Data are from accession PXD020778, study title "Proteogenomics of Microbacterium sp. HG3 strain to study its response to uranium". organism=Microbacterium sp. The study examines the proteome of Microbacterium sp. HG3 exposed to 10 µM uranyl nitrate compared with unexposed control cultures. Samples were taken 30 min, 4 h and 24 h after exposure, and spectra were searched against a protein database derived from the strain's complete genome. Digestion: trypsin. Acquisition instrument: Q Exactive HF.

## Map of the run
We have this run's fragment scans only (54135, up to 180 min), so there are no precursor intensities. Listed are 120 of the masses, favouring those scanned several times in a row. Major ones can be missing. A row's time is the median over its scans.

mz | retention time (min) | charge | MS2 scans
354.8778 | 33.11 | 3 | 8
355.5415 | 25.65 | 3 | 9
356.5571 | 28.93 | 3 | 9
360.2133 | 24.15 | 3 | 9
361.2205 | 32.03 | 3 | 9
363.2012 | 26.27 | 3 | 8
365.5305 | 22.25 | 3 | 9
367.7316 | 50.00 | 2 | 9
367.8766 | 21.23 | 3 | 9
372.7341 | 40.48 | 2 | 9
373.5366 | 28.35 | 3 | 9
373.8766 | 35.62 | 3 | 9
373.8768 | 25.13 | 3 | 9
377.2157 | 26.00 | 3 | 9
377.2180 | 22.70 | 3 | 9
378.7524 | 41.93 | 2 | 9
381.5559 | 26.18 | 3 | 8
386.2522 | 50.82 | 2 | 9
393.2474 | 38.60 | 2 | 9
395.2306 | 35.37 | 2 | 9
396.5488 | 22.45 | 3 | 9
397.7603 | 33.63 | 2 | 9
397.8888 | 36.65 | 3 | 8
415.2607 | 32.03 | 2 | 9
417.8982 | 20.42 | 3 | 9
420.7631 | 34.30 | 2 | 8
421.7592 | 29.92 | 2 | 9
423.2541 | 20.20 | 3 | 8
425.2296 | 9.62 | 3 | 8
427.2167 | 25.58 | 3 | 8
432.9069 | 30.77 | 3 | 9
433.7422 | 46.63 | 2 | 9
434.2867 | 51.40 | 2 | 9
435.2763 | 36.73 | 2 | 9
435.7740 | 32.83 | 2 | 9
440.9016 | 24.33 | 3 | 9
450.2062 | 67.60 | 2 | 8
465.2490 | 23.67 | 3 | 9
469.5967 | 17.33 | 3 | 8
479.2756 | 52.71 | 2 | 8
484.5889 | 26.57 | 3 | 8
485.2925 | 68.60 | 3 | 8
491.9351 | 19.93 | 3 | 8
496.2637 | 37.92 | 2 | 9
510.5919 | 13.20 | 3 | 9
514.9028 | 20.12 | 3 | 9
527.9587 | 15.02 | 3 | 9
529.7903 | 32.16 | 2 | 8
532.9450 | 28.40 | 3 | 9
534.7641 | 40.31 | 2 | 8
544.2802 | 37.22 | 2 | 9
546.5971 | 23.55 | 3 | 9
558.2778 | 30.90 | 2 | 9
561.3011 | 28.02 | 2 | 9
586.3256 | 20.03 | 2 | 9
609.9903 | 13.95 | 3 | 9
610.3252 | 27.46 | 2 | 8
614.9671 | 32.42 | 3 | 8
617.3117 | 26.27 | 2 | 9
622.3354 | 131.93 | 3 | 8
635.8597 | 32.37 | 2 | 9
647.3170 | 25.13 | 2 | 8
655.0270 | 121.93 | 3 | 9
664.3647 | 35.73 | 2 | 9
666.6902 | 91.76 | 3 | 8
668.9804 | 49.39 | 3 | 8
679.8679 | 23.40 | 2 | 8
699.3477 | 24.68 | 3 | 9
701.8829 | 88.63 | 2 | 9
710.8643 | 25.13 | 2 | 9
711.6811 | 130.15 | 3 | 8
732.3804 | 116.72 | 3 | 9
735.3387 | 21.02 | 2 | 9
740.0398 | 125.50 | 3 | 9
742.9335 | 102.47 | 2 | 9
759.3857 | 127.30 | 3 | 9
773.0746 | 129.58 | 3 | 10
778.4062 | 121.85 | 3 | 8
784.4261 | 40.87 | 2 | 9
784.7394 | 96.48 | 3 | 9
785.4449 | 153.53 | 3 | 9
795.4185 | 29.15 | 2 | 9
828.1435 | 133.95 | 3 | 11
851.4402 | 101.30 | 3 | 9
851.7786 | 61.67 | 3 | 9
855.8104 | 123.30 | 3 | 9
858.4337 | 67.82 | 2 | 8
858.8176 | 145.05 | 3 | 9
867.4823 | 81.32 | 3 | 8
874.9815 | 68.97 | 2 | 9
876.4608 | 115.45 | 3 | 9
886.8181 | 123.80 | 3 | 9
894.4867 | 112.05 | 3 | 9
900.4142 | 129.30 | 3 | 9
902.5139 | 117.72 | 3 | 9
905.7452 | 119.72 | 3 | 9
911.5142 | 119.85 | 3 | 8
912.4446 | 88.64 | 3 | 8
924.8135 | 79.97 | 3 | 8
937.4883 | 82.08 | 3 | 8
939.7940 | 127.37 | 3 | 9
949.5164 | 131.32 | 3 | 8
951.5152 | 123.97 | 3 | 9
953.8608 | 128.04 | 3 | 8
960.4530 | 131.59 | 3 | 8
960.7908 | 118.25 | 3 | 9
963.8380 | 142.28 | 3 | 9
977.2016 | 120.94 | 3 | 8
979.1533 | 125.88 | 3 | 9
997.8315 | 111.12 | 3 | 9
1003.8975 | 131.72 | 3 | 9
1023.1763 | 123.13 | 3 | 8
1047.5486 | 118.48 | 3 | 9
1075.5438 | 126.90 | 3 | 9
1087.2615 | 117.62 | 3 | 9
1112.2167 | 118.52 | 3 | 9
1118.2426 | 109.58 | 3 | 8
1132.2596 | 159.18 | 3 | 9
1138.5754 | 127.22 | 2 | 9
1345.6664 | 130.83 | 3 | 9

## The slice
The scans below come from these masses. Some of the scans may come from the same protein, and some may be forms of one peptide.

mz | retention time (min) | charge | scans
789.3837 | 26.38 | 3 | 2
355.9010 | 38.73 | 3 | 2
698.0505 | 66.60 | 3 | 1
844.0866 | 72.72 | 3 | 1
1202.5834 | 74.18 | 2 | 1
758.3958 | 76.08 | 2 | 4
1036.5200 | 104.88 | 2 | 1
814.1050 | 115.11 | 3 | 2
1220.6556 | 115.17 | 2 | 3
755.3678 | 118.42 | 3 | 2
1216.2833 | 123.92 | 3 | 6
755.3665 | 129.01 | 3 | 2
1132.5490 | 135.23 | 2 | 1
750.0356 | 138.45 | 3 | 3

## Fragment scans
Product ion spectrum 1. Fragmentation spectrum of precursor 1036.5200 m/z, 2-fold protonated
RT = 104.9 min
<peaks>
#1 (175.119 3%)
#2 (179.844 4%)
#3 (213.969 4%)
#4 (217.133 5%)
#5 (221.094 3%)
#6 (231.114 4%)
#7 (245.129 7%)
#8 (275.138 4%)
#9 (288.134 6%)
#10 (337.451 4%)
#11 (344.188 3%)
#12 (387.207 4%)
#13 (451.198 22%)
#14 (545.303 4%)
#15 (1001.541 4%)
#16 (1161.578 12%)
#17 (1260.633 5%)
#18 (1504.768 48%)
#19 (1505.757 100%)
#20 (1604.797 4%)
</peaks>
Interpreted peaks:
175.119,y1
545.303,y5
1001.541,y10
1161.578,y11
1260.633,y12
1504.768,y14
221.094,b2
451.198,b4-H2O
217.133,PF-CO internal
245.129,PF internal
Interpretation: YGFTVPFVC(+57.02)GATNLGEALR (0.90)

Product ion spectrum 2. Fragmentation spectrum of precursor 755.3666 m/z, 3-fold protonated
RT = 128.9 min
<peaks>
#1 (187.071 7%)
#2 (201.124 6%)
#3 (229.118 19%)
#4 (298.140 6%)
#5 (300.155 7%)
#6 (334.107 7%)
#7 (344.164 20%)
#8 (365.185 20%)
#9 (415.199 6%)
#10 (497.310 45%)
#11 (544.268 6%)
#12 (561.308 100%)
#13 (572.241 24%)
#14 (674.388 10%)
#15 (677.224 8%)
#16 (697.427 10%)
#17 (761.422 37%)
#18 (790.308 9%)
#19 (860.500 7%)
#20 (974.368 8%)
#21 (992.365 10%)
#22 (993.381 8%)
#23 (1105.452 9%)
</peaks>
Interpreted peaks:
365.185,y3
561.308,y5
674.388,y6
761.422,y7
860.500,y8
334.107,b3
677.224,b6
790.308,b7
992.365,b9
1105.452,b10
201.124,y2-NH3
497.310,y5-CH4SO
697.427,y7-CH4SO
974.368,b9-H2O
187.071,DA internal
229.118,ID internal
300.155,IDA internal
344.164,PVM(+15.99) internal
415.199,PVM(+15.99)A internal
572.241,PDMID internal
Interpretation: MSDPDMIDSIIDAVSIPVM(+15.99)AK (0.99)

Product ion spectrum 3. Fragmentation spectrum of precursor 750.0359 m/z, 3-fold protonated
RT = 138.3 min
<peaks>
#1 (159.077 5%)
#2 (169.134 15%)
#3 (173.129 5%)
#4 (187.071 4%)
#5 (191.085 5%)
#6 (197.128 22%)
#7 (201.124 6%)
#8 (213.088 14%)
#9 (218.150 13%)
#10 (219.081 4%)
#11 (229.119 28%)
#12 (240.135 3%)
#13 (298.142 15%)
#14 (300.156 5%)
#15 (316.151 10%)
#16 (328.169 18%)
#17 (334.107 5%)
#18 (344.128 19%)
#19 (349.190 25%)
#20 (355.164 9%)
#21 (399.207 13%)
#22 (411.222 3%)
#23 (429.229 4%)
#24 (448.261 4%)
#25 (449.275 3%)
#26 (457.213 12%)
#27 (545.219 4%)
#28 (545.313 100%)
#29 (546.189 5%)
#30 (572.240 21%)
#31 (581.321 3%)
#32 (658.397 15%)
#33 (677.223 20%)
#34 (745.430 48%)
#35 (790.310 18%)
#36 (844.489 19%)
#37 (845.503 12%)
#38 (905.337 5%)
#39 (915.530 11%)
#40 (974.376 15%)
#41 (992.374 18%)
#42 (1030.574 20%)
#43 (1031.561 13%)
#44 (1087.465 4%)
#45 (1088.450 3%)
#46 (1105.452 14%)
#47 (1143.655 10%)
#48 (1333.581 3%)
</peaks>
Against scan 2, this peptide measures about 15.99 Da lighter. Recurring here: that scan's b3, b6, b7, b9 and b10. Shifted by that mass: that scan's y3 to 349.190, y5 to 545.313, y6 to 658.397, y7 to 745.430, y8 to 844.489.
Interpreted peaks:
218.150,y2
349.190,y3
448.261,y4
545.313,y5
658.397,y6
745.430,y7
844.489,y8
915.530,y9
1030.574,y10
1143.655,y11
219.081,b2
334.107,b3
546.189,b5
677.223,b6
790.310,b7
905.337,b8
992.374,b9
1105.452,b10
1333.581,b12
201.124,y2-NH3
974.376,b9-H2O
191.085,a2
159.077,DA-CO internal
169.134,PV-CO internal
187.071,DA internal
197.128,PV internal
213.088,DP internal
229.119,ID internal
298.142,IDS-H2O internal
300.156,IDA internal
316.151,IDS internal
328.169,PVM internal
344.128,PDM internal
399.207,PVMA internal
457.213,PDMI internal
572.240,PDMID internal
Interpretation: MSDPDMIDSIIDAVSIPVMAK (0.99)

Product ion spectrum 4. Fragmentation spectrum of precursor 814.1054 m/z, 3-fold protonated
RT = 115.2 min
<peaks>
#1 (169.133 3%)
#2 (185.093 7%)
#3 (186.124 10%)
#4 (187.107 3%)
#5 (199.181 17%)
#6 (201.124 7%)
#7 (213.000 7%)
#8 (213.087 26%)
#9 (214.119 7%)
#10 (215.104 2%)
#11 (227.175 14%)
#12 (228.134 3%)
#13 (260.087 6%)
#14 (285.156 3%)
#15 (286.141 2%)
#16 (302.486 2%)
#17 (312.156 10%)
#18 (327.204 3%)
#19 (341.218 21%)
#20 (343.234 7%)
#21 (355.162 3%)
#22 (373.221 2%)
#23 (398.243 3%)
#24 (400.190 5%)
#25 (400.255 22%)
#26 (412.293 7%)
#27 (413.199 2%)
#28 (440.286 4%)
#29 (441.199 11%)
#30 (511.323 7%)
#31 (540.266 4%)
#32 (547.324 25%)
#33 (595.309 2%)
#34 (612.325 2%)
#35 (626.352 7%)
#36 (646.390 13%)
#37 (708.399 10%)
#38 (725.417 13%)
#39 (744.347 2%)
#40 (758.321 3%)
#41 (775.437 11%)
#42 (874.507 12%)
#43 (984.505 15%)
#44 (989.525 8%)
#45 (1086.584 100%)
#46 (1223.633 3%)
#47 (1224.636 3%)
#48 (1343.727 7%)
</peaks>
Interpreted peaks:
343.234,y3
400.255,y4
547.324,y5
646.390,y6
775.437,y7
874.507,y8
989.525,y9
1086.584,y10
1343.727,y13
227.175,b2
341.218,b3
440.286,b4
511.323,b5
626.352,b6
725.417,b7
984.505,b10
708.399,b7-NH3
1223.633,b13-H2O
199.181,a2
412.293,a4
185.093,PD-CO internal
186.124,NV-CO internal
187.107,VS internal
201.124,SL internal
213.087,PD internal
214.119,NV internal
215.104,DV internal
228.134,LN internal
260.087,SGD internal
285.156,NVA internal
286.141,VAD internal
312.156,PDV internal
327.204,LNV internal
398.243,LNVA internal
441.199,PDVE internal
540.266,PDVEV internal
1224.636,b13-H2O isotope
Interpretation: ILNVADVSGDLGSLPDVEVFGPVK (0.75) / ILNVADVSGDIGSLPDVEVFGPVK (0.25)
Leucine and isoleucine cannot be told apart here.

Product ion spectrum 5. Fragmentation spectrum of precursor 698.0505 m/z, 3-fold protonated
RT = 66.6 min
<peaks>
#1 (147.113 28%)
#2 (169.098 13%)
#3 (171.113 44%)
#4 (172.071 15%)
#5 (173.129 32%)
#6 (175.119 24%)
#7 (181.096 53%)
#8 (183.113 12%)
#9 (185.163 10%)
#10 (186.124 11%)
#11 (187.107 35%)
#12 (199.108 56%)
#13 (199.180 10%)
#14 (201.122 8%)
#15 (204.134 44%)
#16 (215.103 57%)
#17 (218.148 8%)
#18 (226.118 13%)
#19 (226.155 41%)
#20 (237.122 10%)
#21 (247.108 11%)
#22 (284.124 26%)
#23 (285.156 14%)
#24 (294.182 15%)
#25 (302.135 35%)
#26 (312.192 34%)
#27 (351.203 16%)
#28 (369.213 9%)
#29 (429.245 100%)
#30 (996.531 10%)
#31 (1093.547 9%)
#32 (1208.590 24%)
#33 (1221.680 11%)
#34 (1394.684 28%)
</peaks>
Interpreted peaks:
147.113,y1
204.134,y2
429.245,y4
996.531,y9
1221.680,y11
199.108,b2
312.192,b3
186.124,y2-H2O
187.107,y2-NH3
181.096,b2-H2O
294.182,b3-H2O
171.113,a2
226.118,PQ internal
226.155,PK internal
Interpretation: PTIVVDVM(+15.99)PKPELLDPQGK (0.90)
Probably mixed in: VDSINGLSVDDAATRVEFGK, 3+, precursor 698.35. Ions: b2 215.103, b3 302.135, y3 351.203, y11 1208.590, y13 1394.684

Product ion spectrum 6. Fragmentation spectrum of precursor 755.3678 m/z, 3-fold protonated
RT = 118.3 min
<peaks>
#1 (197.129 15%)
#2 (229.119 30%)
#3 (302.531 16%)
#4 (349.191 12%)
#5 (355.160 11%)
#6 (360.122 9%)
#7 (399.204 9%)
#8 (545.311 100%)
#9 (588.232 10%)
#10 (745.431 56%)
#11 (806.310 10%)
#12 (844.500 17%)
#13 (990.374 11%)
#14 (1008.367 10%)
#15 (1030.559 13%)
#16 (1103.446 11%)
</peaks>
Compared with scan 3, the neutral mass is about 16.00 Da heavier. Recurring here: that scan's y3, y5, y7, y8 and y10. Shifted by that mass: scan 3's b7 to 806.310, b9 to 1008.367.
Interpreted peaks:
349.191,y3
545.311,y5
745.431,y7
844.500,y8
1030.559,y10
806.310,b7
1008.367,b9
1103.446,b10-H2O
197.129,PV internal
229.119,ID internal
399.204,PVMA internal
Interpretation: M(+15.99)SDPDMIDSIIDAVSIPVMAK (0.50) / MSDPDM(+15.99)IDSIIDAVSIPVMAK (0.40)
The fragments leave the site open.

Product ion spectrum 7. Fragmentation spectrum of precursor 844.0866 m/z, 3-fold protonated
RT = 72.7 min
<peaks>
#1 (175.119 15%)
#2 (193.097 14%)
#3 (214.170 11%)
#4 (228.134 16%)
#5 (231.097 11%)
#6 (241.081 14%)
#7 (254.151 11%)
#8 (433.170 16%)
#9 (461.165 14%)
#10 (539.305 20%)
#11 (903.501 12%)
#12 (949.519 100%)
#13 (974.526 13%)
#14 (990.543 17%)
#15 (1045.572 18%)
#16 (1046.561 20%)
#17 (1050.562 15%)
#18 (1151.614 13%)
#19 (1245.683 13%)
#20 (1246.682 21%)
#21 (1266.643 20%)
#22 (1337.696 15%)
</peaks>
Interpreted peaks:
175.119,y1
539.305,y5
949.519,y9
1050.562,y10
1151.614,y11
1266.643,y12
1337.696,y13
241.081,b2-H2O
461.165,b4-H2O
231.097,a2
228.134,LN internal
Interpretation: EEGYSVSTLNLADTTPEAIGHAVR (0.90)

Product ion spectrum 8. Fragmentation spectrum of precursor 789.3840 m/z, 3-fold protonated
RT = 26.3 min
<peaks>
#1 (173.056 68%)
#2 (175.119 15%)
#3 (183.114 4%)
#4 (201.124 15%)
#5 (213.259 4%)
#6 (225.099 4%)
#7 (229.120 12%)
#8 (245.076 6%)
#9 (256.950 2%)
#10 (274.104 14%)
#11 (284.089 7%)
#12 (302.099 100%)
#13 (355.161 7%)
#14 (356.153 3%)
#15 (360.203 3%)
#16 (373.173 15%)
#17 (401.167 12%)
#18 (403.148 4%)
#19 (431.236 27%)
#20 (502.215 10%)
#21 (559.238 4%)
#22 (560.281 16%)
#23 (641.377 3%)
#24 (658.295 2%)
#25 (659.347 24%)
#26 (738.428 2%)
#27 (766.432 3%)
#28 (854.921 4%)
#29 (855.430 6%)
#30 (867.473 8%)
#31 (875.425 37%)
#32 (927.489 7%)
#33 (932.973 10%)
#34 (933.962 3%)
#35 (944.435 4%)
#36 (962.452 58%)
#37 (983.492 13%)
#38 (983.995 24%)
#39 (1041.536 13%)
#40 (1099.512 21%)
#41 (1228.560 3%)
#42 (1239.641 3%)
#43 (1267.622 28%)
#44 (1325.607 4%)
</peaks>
Interpreted peaks:
175.119,y1
360.203,y4
431.236,y5
560.281,y6
659.347,y7
875.425,y9
962.452,y10
1099.512,y11
1228.560,y12
1325.607,y13
854.921,y16++
932.973,y18++
983.492,y19++
173.056,b2
302.099,b3
401.167,b4
502.215,b5
559.238,b6
927.489,b9
1041.536,b10
1267.622,b12
944.435,y10-H2O
284.089,b3-H2O
274.104,a3
373.173,a4
1239.641,a12
183.114,VT-H2O internal
201.124,VT internal
225.099,HS internal
229.120,EV internal
245.076,DE internal
855.430,y16++ isotope
983.995,y19++ isotope
Interpretation: GDEVTGVIRNPEHSSEVEAGGAR (0.99)

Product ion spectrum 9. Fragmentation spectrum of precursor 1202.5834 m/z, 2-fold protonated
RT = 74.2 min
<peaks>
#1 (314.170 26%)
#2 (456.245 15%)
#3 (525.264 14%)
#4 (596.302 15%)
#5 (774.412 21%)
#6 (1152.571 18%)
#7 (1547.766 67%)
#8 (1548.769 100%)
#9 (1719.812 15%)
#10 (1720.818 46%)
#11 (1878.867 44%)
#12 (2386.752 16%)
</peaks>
Interpreted peaks:
774.412,y8
1547.766,y15
1719.812,y17
314.170,b3
456.245,b5
596.302,b7-H2O
1548.769,y15 isotope
Interpretation: AELAAASAGDPDLAVYDGEVTAAAR (0.60)

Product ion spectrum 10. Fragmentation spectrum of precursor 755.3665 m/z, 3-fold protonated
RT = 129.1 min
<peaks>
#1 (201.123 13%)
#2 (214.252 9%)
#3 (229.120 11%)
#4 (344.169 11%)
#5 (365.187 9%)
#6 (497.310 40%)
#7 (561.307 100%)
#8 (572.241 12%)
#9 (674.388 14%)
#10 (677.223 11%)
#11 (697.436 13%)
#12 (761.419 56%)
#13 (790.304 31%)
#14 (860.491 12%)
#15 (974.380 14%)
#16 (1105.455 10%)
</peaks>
The same precursor as scan 2 and at about the same time. Shared peaks include that scan's b6, b7, b10, y3, y5, y6, y7 and y8.
Interpreted peaks:
365.187,y3
561.307,y5
674.388,y6
761.419,y7
860.491,y8
677.223,b6
790.304,b7
1105.455,b10
201.123,y2-NH3
497.310,y5-CH4SO
229.120,ID internal
572.241,PDMID internal
Interpretation: MSDPDMIDSIIDAVSIPVM(+15.99)AK (0.90)

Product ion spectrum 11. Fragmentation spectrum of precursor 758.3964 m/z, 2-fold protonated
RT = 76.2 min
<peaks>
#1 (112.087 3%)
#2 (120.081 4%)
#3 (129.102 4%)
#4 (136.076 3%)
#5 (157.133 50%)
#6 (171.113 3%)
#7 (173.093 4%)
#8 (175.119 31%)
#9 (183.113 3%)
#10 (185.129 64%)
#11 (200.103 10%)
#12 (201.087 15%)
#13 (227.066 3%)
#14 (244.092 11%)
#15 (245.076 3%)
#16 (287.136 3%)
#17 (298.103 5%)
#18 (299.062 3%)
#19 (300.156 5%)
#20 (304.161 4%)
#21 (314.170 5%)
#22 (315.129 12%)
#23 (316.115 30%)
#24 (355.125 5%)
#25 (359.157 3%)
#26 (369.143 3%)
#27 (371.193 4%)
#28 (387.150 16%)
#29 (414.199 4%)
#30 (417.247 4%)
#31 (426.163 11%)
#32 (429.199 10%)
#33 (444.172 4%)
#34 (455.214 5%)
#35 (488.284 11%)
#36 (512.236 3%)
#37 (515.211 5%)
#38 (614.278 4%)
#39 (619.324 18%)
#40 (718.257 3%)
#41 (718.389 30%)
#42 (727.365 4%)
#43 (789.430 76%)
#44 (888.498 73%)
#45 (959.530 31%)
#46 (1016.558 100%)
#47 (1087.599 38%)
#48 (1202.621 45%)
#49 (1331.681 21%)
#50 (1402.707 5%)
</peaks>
Interpreted peaks:
175.119,y1
304.161,y2
417.247,y3
488.284,y4
619.324,y5
718.389,y6
789.430,y7
888.498,y8
959.530,y9
1016.558,y10
1087.599,y11
1202.621,y12
1402.707,y14
185.129,b2
314.170,b3
429.199,b4
727.365,b8
287.136,y2-NH3
157.133,a2
171.113,AV internal
173.093,AE-CO internal
200.103,AGA internal
201.087,AE internal
227.066,ED-H2O internal
244.092,DAG internal
245.076,ED internal
298.103,AED-H2O internal
315.129,DAGA internal
316.115,AED internal
387.150,AEDA internal
112.087,imm R-NH3
Interpretation: IAEDAGAVAVMALER (0.99)

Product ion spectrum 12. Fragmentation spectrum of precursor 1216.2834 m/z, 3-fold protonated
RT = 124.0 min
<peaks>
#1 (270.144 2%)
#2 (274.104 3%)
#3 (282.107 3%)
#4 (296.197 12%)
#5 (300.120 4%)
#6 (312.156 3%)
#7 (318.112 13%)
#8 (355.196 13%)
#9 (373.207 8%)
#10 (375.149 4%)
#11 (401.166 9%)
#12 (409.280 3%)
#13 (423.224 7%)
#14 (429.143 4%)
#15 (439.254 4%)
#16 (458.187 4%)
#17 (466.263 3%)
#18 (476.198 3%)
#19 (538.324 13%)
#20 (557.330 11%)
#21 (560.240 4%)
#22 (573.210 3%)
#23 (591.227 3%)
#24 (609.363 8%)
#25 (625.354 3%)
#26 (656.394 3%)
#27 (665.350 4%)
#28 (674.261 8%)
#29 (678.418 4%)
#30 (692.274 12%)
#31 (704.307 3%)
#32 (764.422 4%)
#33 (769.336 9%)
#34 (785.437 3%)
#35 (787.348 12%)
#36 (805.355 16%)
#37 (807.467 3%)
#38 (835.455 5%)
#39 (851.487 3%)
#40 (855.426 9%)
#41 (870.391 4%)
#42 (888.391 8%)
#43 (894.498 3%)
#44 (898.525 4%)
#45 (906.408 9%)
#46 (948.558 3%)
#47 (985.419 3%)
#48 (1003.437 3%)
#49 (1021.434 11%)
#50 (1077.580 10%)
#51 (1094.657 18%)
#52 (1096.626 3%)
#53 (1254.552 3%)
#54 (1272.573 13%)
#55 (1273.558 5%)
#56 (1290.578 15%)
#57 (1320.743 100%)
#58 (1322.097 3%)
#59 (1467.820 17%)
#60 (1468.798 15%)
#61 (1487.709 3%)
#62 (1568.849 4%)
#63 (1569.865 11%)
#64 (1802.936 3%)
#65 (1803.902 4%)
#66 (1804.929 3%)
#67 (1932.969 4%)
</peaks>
Interpreted peaks: nothing assigned
Interpretation: unknown

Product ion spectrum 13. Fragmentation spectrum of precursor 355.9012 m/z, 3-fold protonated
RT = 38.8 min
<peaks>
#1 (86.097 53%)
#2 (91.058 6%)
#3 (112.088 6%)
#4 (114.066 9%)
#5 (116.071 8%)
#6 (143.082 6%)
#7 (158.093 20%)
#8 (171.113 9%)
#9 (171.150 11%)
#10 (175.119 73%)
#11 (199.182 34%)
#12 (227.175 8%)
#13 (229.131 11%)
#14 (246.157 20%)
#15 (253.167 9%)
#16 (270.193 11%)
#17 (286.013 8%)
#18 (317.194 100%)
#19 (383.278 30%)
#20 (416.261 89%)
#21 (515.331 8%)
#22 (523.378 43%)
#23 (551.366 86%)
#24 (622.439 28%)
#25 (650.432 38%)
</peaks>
Interpreted peaks:
175.119,y1
246.157,y2
317.194,y3
416.261,y4
515.331,y5
270.193,b2
383.278,b3
551.366,b5
650.432,b6
158.093,y1-NH3
229.131,y2-NH3
253.167,b2-NH3
622.439,a6
143.082,AA internal
171.113,AV internal
86.097,imm L/I
112.088,imm R-NH3
Interpretation: LRLPAVVAAR (0.99)

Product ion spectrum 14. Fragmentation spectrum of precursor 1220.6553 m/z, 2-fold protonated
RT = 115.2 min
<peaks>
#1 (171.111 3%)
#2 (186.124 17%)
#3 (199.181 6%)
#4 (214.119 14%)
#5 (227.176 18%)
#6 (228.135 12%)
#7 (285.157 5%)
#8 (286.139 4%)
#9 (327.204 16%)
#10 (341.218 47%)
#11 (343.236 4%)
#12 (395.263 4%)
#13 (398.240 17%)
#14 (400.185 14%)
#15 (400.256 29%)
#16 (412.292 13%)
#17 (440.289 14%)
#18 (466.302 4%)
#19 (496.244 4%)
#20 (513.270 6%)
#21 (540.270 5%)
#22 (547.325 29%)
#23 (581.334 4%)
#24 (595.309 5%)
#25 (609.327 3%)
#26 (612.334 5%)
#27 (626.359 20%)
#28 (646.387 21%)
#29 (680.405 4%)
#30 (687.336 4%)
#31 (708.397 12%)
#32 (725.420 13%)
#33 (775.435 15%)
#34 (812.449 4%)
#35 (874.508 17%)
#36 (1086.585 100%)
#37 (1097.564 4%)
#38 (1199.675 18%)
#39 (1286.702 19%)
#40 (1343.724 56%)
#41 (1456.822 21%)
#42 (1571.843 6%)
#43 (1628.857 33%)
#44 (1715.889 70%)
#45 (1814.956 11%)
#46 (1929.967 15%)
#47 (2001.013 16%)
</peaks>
Interpreted peaks:
343.236,y3
400.256,y4
547.325,y5
646.387,y6
775.435,y7
874.508,y8
1086.585,y10
1199.675,y11
1286.702,y12
1343.724,y13
1456.822,y14
1571.843,y15
1628.857,y16
1715.889,y17
1814.956,y18
1929.967,y19
2001.013,y20
227.176,b2
341.218,b3
440.289,b4
626.359,b6
725.420,b7
812.449,b8
609.327,b6-NH3
708.397,b7-NH3
199.181,a2
412.292,a4
186.124,NV-CO internal
214.119,NV internal
228.135,LN internal
285.157,NVA internal
286.139,VAD internal
327.204,LNV internal
398.240,LNVA internal
400.185,NVAD internal
540.270,PDVEV internal
687.336,PDVEVF internal
Interpretation: ILNVADVSGDLGSLPDVEVFGPVK (0.75) / ILNVADVSGDIGSLPDVEVFGPVK (0.25)
Leucine and isoleucine cannot be told apart here.

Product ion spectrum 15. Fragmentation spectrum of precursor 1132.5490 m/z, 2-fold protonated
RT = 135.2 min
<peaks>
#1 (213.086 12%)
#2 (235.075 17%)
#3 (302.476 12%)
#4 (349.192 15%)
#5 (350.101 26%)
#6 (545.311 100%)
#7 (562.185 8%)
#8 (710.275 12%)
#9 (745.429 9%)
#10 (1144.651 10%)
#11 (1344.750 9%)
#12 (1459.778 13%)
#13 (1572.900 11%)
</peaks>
Against scan 3, the neutral mass is about 16.00 Da heavier. The peaks in common include scan 3's y3, y5 and y7. Shifted by that mass: scan 3's b2 to 235.075, b3 to 350.101, b5 to 562.185.
Interpreted peaks:
349.192,y3
545.311,y5
745.429,y7
235.075,b2
350.101,b3
562.185,b5
213.086,DP internal
Interpretation: M(+15.99)SDPDMIDSIIDAVSIPVMAK (0.90)

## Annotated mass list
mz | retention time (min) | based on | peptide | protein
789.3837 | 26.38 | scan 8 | GDEVTGVIRNPEHSSEVEAGGAR | -
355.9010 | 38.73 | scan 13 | LRLPAVVAAR | -
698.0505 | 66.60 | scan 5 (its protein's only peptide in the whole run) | PTIVVDVM(+15.99)PKPELLDPQGK | purS (rests on one peptide)
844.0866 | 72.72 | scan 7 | EEGYSVSTLNLADTTPEAIGHAVR | -
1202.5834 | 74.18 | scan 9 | AELAAASAGDPDLAVYDGEVTAAAR (uncertain) | -
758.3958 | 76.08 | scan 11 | IAEDAGAVAVMALER | pdxS
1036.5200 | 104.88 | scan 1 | YGFTVPFVC(+57.02)GATNLGEALR | pdxS
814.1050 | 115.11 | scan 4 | ILNVADVSGDLGSLPDVEVFGPVK (I or L uncertain) | -
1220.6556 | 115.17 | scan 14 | ILNVADVSGDLGSLPDVEVFGPVK (I or L uncertain) | -
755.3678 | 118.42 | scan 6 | M(+15.99)SDPDMIDSIIDAVSIPVMAK (site uncertain) | pdxS
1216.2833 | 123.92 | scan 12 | no label | -
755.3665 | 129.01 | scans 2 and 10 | MSDPDMIDSIIDAVSIPVM(+15.99)AK | pdxS
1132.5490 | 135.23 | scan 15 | M(+15.99)SDPDMIDSIIDAVSIPVMAK | pdxS
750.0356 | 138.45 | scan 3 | MSDPDMIDSIIDAVSIPVMAK | pdxS

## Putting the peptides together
- Scans 1, 2, 3, 6, 10, 11 and 15: 3 peptides of Pyridoxal 5'-phosphate synthase subunit PdxS (pdxS, A0AAD3X558, Microbacterium maritypicum). These scans cover residues 36-50, 64-84 and 122-140 of its 297 residues.